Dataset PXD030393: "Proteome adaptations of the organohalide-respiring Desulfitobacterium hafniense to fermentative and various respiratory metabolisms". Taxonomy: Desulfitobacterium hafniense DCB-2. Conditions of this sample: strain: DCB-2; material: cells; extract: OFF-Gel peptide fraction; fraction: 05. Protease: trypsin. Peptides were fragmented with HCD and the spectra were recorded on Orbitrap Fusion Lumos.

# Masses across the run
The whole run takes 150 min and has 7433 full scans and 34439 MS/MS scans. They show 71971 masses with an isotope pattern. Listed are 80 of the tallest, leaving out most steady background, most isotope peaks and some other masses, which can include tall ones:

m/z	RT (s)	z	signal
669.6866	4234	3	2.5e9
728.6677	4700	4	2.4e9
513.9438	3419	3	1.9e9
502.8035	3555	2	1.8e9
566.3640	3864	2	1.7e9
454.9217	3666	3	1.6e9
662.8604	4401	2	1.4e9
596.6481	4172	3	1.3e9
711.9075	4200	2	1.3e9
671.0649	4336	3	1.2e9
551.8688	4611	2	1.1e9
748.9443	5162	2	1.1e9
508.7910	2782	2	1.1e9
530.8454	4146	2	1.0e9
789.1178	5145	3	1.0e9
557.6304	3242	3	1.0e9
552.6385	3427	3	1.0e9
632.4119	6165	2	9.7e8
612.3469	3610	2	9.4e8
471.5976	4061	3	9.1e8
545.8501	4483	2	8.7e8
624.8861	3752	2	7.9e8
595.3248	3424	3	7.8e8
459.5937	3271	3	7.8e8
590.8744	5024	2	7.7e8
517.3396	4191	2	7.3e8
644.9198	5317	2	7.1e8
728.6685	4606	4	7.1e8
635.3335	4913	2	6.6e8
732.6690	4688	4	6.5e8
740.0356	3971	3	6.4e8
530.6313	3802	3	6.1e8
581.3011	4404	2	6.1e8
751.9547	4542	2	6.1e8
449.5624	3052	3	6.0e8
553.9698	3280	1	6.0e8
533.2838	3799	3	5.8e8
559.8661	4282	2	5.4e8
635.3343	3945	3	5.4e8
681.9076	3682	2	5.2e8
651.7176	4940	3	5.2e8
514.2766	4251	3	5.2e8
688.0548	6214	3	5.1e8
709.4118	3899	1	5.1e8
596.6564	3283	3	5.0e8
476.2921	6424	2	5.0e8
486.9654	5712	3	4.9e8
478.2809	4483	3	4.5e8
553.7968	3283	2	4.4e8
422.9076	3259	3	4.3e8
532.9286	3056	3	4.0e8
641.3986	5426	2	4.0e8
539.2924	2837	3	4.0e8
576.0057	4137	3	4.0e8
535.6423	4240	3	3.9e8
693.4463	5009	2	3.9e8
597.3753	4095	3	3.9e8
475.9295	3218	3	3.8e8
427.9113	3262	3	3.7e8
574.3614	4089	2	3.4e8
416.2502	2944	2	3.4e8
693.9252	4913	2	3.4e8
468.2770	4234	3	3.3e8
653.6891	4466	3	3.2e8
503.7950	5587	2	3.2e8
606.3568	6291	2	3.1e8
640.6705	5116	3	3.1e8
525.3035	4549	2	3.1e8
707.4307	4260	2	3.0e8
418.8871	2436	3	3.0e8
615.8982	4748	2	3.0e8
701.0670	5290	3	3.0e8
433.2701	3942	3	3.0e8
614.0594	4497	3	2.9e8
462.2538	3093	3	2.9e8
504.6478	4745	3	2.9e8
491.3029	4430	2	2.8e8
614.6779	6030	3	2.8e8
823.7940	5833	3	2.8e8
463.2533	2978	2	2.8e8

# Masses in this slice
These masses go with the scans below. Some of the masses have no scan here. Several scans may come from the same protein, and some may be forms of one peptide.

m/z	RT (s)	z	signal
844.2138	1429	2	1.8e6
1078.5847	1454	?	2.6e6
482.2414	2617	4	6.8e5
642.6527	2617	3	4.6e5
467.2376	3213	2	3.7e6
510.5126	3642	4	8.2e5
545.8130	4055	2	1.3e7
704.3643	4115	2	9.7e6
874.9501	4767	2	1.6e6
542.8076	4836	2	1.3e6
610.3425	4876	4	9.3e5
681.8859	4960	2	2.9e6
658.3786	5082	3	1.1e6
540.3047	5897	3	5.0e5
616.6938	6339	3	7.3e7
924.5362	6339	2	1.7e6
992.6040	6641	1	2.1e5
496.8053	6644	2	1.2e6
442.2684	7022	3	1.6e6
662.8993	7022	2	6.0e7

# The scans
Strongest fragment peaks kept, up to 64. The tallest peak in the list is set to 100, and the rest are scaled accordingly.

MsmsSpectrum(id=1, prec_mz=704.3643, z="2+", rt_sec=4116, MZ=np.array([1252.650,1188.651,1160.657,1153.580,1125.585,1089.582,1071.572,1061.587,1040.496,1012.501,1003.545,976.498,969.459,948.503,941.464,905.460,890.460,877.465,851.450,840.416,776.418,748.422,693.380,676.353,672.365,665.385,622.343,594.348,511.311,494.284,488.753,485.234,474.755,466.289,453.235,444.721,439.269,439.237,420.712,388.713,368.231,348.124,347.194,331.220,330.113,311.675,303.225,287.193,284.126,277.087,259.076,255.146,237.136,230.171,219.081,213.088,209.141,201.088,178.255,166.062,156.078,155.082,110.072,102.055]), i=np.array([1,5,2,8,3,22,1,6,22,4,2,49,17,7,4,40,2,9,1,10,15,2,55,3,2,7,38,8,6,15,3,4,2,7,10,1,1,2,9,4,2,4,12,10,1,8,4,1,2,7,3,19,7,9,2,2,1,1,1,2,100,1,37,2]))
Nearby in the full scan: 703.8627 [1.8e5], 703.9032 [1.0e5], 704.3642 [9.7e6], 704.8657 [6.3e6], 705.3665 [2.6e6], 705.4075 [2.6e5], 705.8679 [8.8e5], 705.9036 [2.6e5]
Assignment: [TMT6plex]-TYQAM[Oxidation]EALVH 99%
Ions assigned: imm. E 102.055, imm. H 110.072, y1 156.078, internal EA 201.088, internal AM[Oxidation] 219.081, tag ion 230.171, y2-H2O 237.136, y2 255.146, internal M[Oxidation]E-H2O 259.076, internal M[Oxidation]E 277.087, a1 303.225, internal AM[Oxidation]E-H2O 330.113, b1 331.220, internal AM[Oxidation]E 348.124, y3 368.231, y4 439.269, a2 466.289, b2 494.284, a3 594.348, b3 622.343, a4 665.385, precursor-CH4SO²⁺ 672.365, b4-NH3 676.353, b4 693.380, b5-CH4SO 776.418, b5 840.416, b6-CH4SO 905.460, a6 941.464, b6 969.459, b7-CH4SO 976.498, a7 1012.501, b7 1040.496, b8-CH4SO 1089.582, a8 1125.585, b8 1153.580, b9-CH4SO 1188.651, b9 1252.650

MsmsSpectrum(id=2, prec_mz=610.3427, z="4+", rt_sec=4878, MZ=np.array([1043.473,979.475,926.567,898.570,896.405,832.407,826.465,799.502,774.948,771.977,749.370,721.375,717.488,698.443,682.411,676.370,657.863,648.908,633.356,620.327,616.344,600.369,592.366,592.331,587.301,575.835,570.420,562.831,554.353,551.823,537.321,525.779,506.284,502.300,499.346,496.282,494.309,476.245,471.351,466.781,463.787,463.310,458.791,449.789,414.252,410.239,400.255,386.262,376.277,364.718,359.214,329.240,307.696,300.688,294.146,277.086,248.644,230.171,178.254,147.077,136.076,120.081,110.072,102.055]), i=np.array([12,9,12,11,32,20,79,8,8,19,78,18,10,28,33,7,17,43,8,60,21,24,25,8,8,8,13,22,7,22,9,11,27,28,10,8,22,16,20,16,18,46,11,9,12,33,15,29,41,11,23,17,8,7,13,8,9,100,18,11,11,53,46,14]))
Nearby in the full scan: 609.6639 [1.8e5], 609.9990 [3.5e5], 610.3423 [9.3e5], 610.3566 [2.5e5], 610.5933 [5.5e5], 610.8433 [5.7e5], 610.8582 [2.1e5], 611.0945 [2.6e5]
Assignment: [TMT6plex]-Q[Deamidated]FNEM[Oxidation]FVLK[TMT6plex]PEHSK[TMT6plex] 99%
Ions assigned: imm. E 102.055, imm. H 110.072, imm. F 120.081, tag ion 230.171, internal EM[Oxidation] 277.086, y3²⁺ 300.688, b1 359.214, y1 376.277, y2 463.310, internal LK[TMT6plex] 471.351, b2 506.284, internal VLK[TMT6plex] 570.420, a3 592.331, y6²⁺ 592.366, y3 600.369, b3 620.327, y7²⁺ 648.908, y8²⁺ 698.443, internal FVLK[TMT6plex] 717.488, a4 721.375, b4 749.370, y9²⁺ 771.977, y5 826.465, b5-CH4SO 832.407, b5 896.405, b6-CH4SO 979.475, b6 1043.473

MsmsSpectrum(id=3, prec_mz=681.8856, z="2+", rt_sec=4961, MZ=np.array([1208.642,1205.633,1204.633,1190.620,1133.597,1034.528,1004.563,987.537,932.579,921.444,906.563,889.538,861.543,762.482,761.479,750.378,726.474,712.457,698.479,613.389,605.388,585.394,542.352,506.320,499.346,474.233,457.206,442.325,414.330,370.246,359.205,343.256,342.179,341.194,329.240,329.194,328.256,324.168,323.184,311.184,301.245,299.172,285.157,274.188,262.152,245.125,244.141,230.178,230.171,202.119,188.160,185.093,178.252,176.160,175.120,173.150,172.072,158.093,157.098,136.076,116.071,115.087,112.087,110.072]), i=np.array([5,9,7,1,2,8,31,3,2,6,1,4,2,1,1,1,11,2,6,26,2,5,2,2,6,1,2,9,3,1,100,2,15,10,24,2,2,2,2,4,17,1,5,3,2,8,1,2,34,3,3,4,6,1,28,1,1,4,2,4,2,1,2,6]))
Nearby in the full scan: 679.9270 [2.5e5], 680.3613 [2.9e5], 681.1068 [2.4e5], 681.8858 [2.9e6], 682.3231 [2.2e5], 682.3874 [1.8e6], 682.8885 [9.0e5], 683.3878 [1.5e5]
Assignment: [TMT6plex]-VIGNIYDPSR 99%
Ions assigned: imm. R-NH3 112.087, imm. Y 136.076, internal PS-CO 157.098, y1-NH3 158.093, internal GN 172.072, y1 175.120, internal PS 185.093, tag ion 230.171, y2-H2O 244.141, y2-NH3 245.125, y2 262.152, internal IGN 285.157, a1 301.245, b1 329.240, y3-H2O 341.194, y3-NH3 342.179, y3 359.205, a2 414.330, b2 442.325, y4-NH3 457.206, y4 474.233, b3 499.346, a4 585.394, b4 613.389, a5 698.479, b5 726.474, y6 750.378, a6 861.543, b6 889.538, y8 921.444, b7-NH3 987.537, b7 1004.563, y9 1034.528

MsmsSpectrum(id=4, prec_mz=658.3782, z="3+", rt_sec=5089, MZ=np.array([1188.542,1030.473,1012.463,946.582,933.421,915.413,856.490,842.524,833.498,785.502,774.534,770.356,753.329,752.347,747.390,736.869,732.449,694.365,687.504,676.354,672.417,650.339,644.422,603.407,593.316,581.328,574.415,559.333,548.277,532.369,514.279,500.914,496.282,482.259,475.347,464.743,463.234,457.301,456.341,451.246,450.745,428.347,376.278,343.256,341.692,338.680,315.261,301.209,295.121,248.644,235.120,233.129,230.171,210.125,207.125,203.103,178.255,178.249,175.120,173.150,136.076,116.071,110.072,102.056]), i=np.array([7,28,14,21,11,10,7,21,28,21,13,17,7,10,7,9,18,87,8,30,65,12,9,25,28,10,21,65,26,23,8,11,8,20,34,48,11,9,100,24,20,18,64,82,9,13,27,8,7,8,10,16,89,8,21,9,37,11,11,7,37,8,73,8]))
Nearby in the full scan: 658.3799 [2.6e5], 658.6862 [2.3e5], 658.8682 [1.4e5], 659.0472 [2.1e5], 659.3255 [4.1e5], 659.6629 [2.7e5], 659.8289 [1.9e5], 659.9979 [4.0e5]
Assignment: [TMT6plex]-SFETPHVLTQ[Deamidated]AGVK[TMT6plex] 99%
Ions assigned: imm. E 102.056, imm. H 110.072, tag ion 230.171, y1 376.278, b6²⁺ 464.743, y2 475.347, b7²⁺ 514.279, y3 532.369, b3 593.316, y4 603.407, b4-H2O 676.354, b4 694.365, y5 732.449, y6 833.498, y7 946.582

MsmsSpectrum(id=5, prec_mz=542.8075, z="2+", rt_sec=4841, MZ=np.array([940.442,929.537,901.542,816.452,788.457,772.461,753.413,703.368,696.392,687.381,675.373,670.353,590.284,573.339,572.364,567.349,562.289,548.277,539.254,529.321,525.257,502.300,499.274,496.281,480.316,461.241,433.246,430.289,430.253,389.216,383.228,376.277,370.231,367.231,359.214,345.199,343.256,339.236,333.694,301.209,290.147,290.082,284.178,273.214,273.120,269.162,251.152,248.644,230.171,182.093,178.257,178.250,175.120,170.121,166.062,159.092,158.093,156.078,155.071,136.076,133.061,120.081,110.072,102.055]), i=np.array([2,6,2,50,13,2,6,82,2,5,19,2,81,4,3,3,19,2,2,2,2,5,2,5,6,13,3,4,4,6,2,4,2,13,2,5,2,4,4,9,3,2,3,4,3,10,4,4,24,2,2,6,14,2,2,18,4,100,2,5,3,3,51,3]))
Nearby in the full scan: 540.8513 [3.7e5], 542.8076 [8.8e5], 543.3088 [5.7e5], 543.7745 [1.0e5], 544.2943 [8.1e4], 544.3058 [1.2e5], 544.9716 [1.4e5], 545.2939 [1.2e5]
Assignment: [TMT6plex]-AC[Carbamidomethyl]ELLIH 98%
Ions assigned: imm. E 102.055, imm. H 110.072, y1 156.078, tag ion 230.171, y2-H2O 251.152, y2 269.162, a1 273.214, internal C[Carbamidomethyl]E 290.082, b1 301.209, a2 433.246, b2 461.241, a3 562.289, b3 590.284, a4 675.373, b4 703.368, a5 788.457, b5 816.452, a6 901.542, b6 929.537

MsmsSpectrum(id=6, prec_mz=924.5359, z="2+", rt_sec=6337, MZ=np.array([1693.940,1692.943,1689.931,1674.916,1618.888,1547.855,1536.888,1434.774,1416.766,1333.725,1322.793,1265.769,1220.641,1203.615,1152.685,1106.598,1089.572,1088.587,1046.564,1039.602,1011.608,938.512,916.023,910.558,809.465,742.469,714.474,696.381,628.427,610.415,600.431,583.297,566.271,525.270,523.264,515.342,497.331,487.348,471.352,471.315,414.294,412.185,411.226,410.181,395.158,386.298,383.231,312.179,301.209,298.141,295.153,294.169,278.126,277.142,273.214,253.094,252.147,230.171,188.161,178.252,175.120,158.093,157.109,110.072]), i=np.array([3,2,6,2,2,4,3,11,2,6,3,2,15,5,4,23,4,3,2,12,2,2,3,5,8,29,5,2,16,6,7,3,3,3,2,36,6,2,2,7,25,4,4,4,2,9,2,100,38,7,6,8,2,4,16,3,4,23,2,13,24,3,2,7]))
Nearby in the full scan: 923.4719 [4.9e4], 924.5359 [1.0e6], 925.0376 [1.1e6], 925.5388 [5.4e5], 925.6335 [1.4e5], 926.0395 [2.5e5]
Assignment: [TMT6plex]-AITINPAEILGVDHR 99%
Ions assigned: imm. H 110.072, y1-H2O 157.109, y1-NH3 158.093, y1 175.120, tag ion 230.171, internal DH 253.094, a1 273.214, y2-H2O 294.169, y2-NH3 295.153, internal PAE 298.141, b1 301.209, y2 312.179, a2 386.298, y3-NH3 410.181, internal PAEI 411.226, internal NPAE 412.185, b2 414.294, a3 487.348, b3-H2O 497.331, b3 515.342, y5-NH3 566.271, y5 583.297, a4 600.431, b4-H2O 610.415, b4 628.427, y6 696.381, a5 714.474, b5 742.469, y7 809.465, b7 910.558, precursor-NH3²⁺ 916.023, y8 938.512, a8 1011.608, b8 1039.602, y10-H2O 1088.587, y10-NH3 1089.572, y10 1106.598, b9 1152.685, y11-NH3 1203.615, y11 1220.641, b10 1265.769, b11 1322.793, y12 1333.725, y13-H2O 1416.766, y13 1434.774, b13 1536.888, y14 1547.855

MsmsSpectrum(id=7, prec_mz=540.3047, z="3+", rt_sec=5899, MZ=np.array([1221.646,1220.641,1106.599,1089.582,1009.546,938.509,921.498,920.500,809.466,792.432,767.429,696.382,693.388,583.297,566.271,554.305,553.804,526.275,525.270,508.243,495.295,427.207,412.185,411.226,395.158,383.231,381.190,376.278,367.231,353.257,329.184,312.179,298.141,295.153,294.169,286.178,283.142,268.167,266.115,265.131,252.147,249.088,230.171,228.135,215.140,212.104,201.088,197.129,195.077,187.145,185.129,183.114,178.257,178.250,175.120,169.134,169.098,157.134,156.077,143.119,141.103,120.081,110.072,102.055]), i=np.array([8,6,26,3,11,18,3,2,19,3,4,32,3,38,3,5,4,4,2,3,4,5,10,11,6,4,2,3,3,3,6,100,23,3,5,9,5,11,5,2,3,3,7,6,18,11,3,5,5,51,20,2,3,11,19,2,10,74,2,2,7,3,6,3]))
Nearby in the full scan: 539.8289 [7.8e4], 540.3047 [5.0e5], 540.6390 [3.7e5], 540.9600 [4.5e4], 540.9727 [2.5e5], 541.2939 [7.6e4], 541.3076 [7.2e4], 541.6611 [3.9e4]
Relative to scan 6, this peptide measures about 229.16 Da lighter. Recurring here: that scan's y1, y2, y5, y6, y7, y8, y10 and y11. Shifted by that mass: scan 6's b2 to 185.129, b3 to 286.178.
Assignment: AITINPAEILGVDHR 99%
Ions assigned: imm. E 102.055, imm. H 110.072, internal PA-CO 141.103, a2 157.134, internal PA 169.098, y1 175.120, b2 185.129, internal IT-CO 187.145, internal IT-H2O 197.129, internal AE 201.088, internal NP 212.104, internal IT 215.140, internal IN 228.135, b3-H2O 268.167, internal NPA 283.142, b3 286.178, y2-H2O 294.169, y2-NH3 295.153, internal PAE 298.141, y2 312.179, internal TIN 329.184, internal PAEI 411.226, internal NPAE 412.185, y3 427.207, b5-H2O 495.295, y4 526.275, y10²⁺ 553.804, y10²⁺ isotope 554.305, y5-NH3 566.271, y5 583.297, y6 696.382, b8-H2O 792.432, y7 809.466, y8-H2O 920.500, y8 938.509, y9 1009.546, y10-NH3 1089.582, y10 1106.599, y11 1220.641, y11 isotope 1221.646

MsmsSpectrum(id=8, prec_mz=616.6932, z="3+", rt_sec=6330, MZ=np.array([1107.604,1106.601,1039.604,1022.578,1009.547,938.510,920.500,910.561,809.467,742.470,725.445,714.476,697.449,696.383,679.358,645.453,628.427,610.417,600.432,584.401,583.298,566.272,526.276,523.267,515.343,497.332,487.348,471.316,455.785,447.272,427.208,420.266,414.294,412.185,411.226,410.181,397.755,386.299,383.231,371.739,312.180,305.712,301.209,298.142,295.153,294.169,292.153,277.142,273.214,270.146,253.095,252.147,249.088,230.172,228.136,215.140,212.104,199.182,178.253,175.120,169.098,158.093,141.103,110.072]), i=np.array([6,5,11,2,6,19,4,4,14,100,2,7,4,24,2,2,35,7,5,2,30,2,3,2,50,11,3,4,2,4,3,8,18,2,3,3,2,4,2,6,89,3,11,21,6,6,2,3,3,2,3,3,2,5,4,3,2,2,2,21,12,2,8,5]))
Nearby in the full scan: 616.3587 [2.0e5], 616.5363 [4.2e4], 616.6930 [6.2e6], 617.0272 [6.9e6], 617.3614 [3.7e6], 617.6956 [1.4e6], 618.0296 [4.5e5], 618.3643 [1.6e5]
Same neutral mass as scan 6, in a different charge state and at about the same time. Recurring here: that scan's b8, y1, y2, y5, y6, y7, y8 and y10.
Assignment: [TMT6plex]-AITINPAEILGVDHR 99%
Ions assigned: imm. H 110.072, internal PA-CO 141.103, y1-NH3 158.093, internal PA 169.098, y1 175.120, internal NP 212.104, internal IT 215.140, internal IN 228.136, tag ion 230.172, internal DH 253.095, a1 273.214, y5²⁺ 292.153, y2-H2O 294.169, y2-NH3 295.153, internal PAE 298.142, b1 301.209, y2 312.180, a2 386.299, y3-NH3 410.181, internal PAEI 411.226, internal NPAE 412.185, b2 414.294, y3 427.208, a3 487.348, b3-H2O 497.332, b3 515.343, y4 526.276, y5-NH3 566.272, y5 583.298, a4 600.432, b4-H2O 610.417, b4 628.427, y6-NH3 679.358, y6 696.383, a5 714.476, b5-NH3 725.445, b5 742.470, y7 809.467, b7 910.561, y8-H2O 920.500, y8 938.510, y9 1009.547, b8-NH3 1022.578, b8 1039.604, y10 1106.601, y10 isotope 1107.604

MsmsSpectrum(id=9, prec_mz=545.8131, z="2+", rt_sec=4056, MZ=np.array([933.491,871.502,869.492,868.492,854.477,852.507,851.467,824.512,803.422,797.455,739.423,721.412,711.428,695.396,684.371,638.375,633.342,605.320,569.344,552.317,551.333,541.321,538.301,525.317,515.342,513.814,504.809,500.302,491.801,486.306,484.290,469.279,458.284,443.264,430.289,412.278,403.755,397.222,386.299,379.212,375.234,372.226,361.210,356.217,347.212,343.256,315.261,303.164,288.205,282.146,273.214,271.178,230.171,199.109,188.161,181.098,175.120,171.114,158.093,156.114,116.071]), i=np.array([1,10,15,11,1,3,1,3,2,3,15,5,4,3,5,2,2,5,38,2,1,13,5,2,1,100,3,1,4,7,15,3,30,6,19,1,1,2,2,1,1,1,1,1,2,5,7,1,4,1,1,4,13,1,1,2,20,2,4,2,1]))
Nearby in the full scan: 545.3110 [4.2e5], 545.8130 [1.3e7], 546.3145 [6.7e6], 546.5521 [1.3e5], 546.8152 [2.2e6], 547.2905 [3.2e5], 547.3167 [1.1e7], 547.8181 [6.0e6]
Assignment: [TMT6plex]-LDM[Oxidation]PTIR 99%
Ions assigned: y1-NH3 158.093, y1 175.120, tag ion 230.171, y2-NH3 271.178, y2 288.205, a1 315.261, b1 343.256, y3-NH3 372.226, a2 430.289, b2 458.284, y4-NH3 469.279, y4 486.306, precursor-CH4SO²⁺ 513.814, b3-CH4SO 541.321, y5-CH4SO 569.344, b3 605.320, y5 633.342, b4-CH4SO 638.375, y6-CH4SO 684.371, b5-CH4SO 739.423, b5 803.422, b6-CH4SO 852.507

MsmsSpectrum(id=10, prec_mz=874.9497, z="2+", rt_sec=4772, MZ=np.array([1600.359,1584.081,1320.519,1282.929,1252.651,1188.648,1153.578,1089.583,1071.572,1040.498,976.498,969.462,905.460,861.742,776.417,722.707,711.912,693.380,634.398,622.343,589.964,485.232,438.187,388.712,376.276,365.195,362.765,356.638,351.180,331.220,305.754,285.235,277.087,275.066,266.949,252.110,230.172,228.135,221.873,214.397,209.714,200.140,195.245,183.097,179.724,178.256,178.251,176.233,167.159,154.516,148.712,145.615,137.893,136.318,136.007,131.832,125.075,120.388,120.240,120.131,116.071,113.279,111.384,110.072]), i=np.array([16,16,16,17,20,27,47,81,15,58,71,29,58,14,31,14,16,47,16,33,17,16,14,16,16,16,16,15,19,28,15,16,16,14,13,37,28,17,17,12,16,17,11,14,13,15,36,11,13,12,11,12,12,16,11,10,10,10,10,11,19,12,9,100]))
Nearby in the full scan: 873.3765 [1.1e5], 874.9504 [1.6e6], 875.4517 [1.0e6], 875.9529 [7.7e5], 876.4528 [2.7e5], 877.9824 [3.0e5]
Compared with scan 1, the neutral mass is about 341.17 Da heavier. The peaks in common include that scan's b1, b3, b4, b6, b7, b8 and b9.
Assignment: [TMT6plex]-TYQAM[Oxidation]EALVHNLN 99%
Ions assigned: imm. H 110.072, y2-H2O 228.135, tag ion 230.172, b1 331.220, internal VHN 351.180, internal HNL 365.195, b3 622.343, b4 693.380, b5-CH4SO 776.417, b6-CH4SO 905.460, b6 969.462, b7-CH4SO 976.498, b7 1040.498, b8-CH4SO 1089.583, b8 1153.578, b9-CH4SO 1188.648, b9 1252.651

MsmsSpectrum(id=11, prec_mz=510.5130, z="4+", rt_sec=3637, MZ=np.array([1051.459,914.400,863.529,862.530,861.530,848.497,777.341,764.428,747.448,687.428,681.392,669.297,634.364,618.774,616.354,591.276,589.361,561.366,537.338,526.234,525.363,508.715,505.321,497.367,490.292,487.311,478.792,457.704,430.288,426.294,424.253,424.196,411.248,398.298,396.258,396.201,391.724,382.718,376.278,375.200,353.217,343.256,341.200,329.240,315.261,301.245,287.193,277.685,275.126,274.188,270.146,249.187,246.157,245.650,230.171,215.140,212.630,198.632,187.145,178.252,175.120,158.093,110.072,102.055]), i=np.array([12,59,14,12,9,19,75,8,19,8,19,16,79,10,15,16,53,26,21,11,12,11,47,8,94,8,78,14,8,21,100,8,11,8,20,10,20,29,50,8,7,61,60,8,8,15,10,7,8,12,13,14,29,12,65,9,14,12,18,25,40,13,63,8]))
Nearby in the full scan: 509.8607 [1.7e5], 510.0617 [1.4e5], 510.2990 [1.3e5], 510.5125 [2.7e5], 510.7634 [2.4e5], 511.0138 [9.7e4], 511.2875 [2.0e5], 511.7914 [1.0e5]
Assignment: [TMT6plex]-LM[Oxidation]VLTGQHHGESEEAR 99%
Ions assigned: imm. E 102.055, imm. H 110.072, y1-NH3 158.093, y1 175.120, tag ion 230.171, y2 246.157, a1 315.261, b1 343.256, y3 375.200, internal TGQH 424.196, b2-CH4SO 426.294, y8²⁺ 457.704, b2 490.292, b3-CH4SO 525.363, y9²⁺ 526.234, a3 561.366, b3 589.361, y5 591.276, y11²⁺ 618.774, y12²⁺ 669.297, y7 777.341, y8 914.400, y9 1051.459

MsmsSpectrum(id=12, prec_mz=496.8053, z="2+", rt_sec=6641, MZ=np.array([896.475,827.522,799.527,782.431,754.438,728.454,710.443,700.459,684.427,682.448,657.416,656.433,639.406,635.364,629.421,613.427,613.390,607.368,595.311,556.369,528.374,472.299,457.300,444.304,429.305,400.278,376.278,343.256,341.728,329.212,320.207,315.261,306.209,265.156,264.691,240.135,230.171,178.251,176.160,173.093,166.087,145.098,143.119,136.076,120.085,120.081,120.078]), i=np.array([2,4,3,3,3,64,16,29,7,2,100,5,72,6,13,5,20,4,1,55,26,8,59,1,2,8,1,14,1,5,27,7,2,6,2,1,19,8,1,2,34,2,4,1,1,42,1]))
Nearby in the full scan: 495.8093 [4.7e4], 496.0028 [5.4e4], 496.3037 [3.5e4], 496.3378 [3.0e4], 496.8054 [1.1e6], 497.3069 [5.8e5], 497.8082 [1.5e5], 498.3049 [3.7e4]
Assignment: [TMT6plex]-LGGVTAVF 99%
Ions assigned: imm. F 120.081, internal TA-CO 145.098, y1 166.087, internal TA 173.093, tag ion 230.171, y2 265.156, a1 315.261, b1 343.256, b2 400.278, a3 429.305, b3 457.300, a4 528.374, b4 556.369, a5 629.421, b5-H2O 639.406, b5 657.416, a6 700.459, b6-H2O 710.443, b6 728.454, a7 799.527, b7 827.522

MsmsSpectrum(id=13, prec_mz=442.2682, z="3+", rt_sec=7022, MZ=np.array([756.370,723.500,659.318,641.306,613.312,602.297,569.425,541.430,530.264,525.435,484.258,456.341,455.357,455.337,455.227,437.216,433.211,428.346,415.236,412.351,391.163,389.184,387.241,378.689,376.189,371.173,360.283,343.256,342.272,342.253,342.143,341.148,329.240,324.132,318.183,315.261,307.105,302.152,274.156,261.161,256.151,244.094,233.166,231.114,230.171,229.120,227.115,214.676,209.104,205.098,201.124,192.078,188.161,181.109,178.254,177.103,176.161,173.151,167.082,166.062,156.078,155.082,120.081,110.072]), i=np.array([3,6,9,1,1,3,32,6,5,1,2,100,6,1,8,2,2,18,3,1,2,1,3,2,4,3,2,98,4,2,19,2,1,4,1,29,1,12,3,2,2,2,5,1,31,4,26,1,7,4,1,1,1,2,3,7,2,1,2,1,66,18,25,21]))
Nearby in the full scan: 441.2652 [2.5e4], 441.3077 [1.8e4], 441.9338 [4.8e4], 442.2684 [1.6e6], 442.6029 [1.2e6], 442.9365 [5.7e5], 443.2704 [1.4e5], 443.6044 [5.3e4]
Assignment: [TMT6plex]-LILPGFIDAH 99%
Ions assigned: imm. H 110.072, imm. F 120.081, internal PG 155.082, y1 156.078, internal GF-CO 177.103, internal ID-CO 201.124, internal GF 205.098, y2-H2O 209.104, y2 227.115, internal ID 229.120, tag ion 230.171, internal FI-CO 233.166, internal FI 261.161, internal PGF 302.152, a1 315.261, internal GFI 318.183, y3-H2O 324.132, y3 342.143, b1 343.256, internal FID 376.189, y7²⁺ 378.689, internal LPGF 415.236, a2 428.346, internal GFID 433.211, y4-H2O 437.216, y4 455.227, b2 456.341, internal PGFID 530.264, a3 541.430, b3 569.425, y5 602.297, y6-H2O 641.306, y6 659.318, b5 723.500, y7 756.370

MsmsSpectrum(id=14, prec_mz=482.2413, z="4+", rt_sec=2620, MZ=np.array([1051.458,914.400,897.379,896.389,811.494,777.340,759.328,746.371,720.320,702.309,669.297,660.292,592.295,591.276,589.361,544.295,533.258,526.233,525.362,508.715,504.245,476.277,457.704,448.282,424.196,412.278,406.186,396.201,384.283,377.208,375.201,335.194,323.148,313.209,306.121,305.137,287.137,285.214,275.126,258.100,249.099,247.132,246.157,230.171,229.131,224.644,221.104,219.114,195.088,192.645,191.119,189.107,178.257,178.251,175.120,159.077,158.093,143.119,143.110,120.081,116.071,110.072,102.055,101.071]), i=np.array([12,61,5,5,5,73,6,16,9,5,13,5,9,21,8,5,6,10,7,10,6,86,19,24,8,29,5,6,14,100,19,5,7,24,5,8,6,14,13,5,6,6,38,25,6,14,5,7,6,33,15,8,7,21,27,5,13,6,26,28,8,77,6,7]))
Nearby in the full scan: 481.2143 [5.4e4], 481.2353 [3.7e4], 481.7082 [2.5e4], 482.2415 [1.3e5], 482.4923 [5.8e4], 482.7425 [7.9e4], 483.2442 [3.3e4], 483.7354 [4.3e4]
Relative to scan 11, this peptide measures about 113.09 Da lighter. The peaks in common include that scan's y3, y5, y7, y8, y8²⁺, y9, y9²⁺ and y12²⁺. Moved by the same mass: scan 11's b2 to 377.208 (b1 here), b3 to 476.277 (b2 here).
Assignment: [TMT6plex]-M[Oxidation]VLTGQHHGESEEAR 99%
Ions assigned: imm. Q 101.071, imm. E 102.055, imm. H 110.072, y1-NH3 158.093, internal TG 159.077, y1 175.120, internal HG 195.088, y2-NH3 229.131, tag ion 230.171, y2 246.157, internal HH-CO 247.132, internal HH 275.126, y5-H2O²⁺ 287.137, internal GQH 323.148, y3 375.201, b1 377.208, b2-CH4SO 412.278, internal TGQH 424.196, a2 448.282, y8²⁺ 457.704, b2 476.277, y4 504.245, b3-CH4SO 525.362, y9²⁺ 526.233, b3 589.361, y5 591.276, y12-H2O²⁺ 660.292, y12²⁺ 669.297, y6-H2O 702.309, y6 720.320, y7-H2O 759.328, y7 777.340, b6-CH4SO 811.494, y8-H2O 896.389, y8-NH3 897.379, y8 914.400, y9 1051.458

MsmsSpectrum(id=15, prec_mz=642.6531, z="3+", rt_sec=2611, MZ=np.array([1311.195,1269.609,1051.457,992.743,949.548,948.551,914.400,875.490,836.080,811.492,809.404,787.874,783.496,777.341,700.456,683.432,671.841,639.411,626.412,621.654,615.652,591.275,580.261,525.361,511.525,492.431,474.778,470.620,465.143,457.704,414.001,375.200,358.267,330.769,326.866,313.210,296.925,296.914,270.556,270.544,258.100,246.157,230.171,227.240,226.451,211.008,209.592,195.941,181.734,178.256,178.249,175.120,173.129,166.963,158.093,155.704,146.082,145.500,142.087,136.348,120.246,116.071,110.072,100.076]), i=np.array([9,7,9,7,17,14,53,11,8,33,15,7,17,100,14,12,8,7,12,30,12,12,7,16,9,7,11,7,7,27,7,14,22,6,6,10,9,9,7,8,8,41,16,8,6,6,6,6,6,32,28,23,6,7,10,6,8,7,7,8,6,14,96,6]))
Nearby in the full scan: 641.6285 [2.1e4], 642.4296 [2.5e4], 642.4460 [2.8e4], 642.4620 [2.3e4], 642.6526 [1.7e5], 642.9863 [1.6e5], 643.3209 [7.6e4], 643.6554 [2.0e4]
The same neutral mass as scan 14, in a different charge state and at about the same time. The peaks in common include scan 14's y1, y2, y3, y5, y7, y8, y8²⁺ and y9.
Assignment: [TMT6plex]-M[Oxidation]VLTGQHHGESEEAR 99%
Ions assigned: imm. H 110.072, y1-NH3 158.093, y1 175.120, tag ion 230.171, y2 246.157, y3 375.200, y8²⁺ 457.704, b3-CH4SO 525.361, y5 591.275, b4-CH4SO 626.412, b5-CH4SO 683.432, y7 777.341, b6-CH4SO 811.492, b6 875.490, y8 914.400, b7-CH4SO 948.551, y9 1051.457

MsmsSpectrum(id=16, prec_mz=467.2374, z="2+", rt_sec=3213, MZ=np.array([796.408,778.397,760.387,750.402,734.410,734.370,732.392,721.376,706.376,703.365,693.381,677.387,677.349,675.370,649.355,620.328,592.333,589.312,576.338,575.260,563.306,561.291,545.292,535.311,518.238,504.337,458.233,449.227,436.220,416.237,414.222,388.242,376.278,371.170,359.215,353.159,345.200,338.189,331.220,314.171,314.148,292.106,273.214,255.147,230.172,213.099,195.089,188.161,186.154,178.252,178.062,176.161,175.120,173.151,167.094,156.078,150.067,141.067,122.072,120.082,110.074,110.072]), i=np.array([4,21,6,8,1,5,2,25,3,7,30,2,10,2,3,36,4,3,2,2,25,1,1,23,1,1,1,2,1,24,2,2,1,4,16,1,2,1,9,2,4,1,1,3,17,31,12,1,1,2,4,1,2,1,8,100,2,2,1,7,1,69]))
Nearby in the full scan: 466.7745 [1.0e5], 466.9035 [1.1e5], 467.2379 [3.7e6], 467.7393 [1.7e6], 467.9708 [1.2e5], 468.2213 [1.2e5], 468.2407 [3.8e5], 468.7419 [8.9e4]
Assignment: [TMT6plex]-EGFGTGH 99%
Ions assigned: imm. H 110.072, imm. F 120.082, y1 156.078, y2-H2O 195.089, y2 213.099, tag ion 230.172, y3 314.148, a1 331.220, y4-H2O 353.159, b1 359.215, y4 371.170, a2 388.242, b2 416.237, precursor-H2O²⁺ 458.233, y5 518.238, a3 535.311, b3-H2O 545.292, b3 563.306, y6 575.260, a4 592.333, b4 620.328, a5 693.381, b5-H2O 703.365, b5 721.376, a6 750.402, b6-H2O 760.387, b6 778.397

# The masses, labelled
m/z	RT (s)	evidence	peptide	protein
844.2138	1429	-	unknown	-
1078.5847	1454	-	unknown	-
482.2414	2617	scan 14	[TMT6plex]-M[Oxidation]VLTGQHHGESEEAR	Anaerobic ribonucleoside-triphosphate reductase (B8G1P5)
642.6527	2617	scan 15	[TMT6plex]-M[Oxidation]VLTGQHHGESEEAR	Anaerobic ribonucleoside-triphosphate reductase (B8G1P5)
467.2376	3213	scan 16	[TMT6plex]-EGFGTGH	Anaerobic ribonucleoside-triphosphate reductase (B8G1P5)
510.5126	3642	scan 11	[TMT6plex]-LM[Oxidation]VLTGQHHGESEEAR	Anaerobic ribonucleoside-triphosphate reductase (B8G1P5)
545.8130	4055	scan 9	[TMT6plex]-LDM[Oxidation]PTIR	Anaerobic ribonucleoside-triphosphate reductase (B8G1P5)
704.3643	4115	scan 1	[TMT6plex]-TYQAM[Oxidation]EALVH	Anaerobic ribonucleoside-triphosphate reductase (B8G1P5)
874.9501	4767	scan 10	[TMT6plex]-TYQAM[Oxidation]EALVHNLN	Anaerobic ribonucleoside-triphosphate reductase (B8G1P5)
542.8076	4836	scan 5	[TMT6plex]-AC[Carbamidomethyl]ELLIH	Anaerobic ribonucleoside-triphosphate reductase (B8G1P5)
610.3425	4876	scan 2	[TMT6plex]-Q[Deamidated]FNEM[Oxidation]FVLK[TMT6plex]PEHSK[TMT6plex]	Anaerobic ribonucleoside-triphosphate reductase (B8G1P5)
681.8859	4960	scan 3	[TMT6plex]-VIGNIYDPSR	Anaerobic ribonucleoside-triphosphate reductase (B8G1P5)
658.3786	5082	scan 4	[TMT6plex]-SFETPHVLTQ[Deamidated]AGVK[TMT6plex]	Amidohydrolase (B8G2C7)
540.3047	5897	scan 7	AITINPAEILGVDHR	Amidohydrolase (B8G2C7)
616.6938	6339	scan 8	[TMT6plex]-AITINPAEILGVDHR	Amidohydrolase (B8G2C7)
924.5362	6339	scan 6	[TMT6plex]-AITINPAEILGVDHR	Amidohydrolase (B8G2C7)
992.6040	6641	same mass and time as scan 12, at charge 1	[TMT6plex]-LGGVTAVF	Amidohydrolase (B8G2C7)
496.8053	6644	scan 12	[TMT6plex]-LGGVTAVF	Amidohydrolase (B8G2C7)
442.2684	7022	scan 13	[TMT6plex]-LILPGFIDAH	Amidohydrolase (B8G2C7)
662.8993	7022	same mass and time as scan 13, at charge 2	[TMT6plex]-LILPGFIDAH	Amidohydrolase (B8G2C7)

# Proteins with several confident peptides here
- Scans 1, 2, 3, 5, 9, 10, 11, 14, 15 and 16: 9 peptides of Anaerobic ribonucleoside-triphosphate reductase (Dhaf_0351, B8G1P5). These scans cover residues 144-157, 189-195, 254-260, 310-316, 334-346, 462-471 and 572-587 of its 789 residues.
- Scans 4, 6, 7, 8, 12 and 13: 4 peptides of Amidohydrolase (Dhaf_1389, B8G2C7). These scans cover residues 55-64, 110-117, 289-302 and 337-351 of its 389 residues.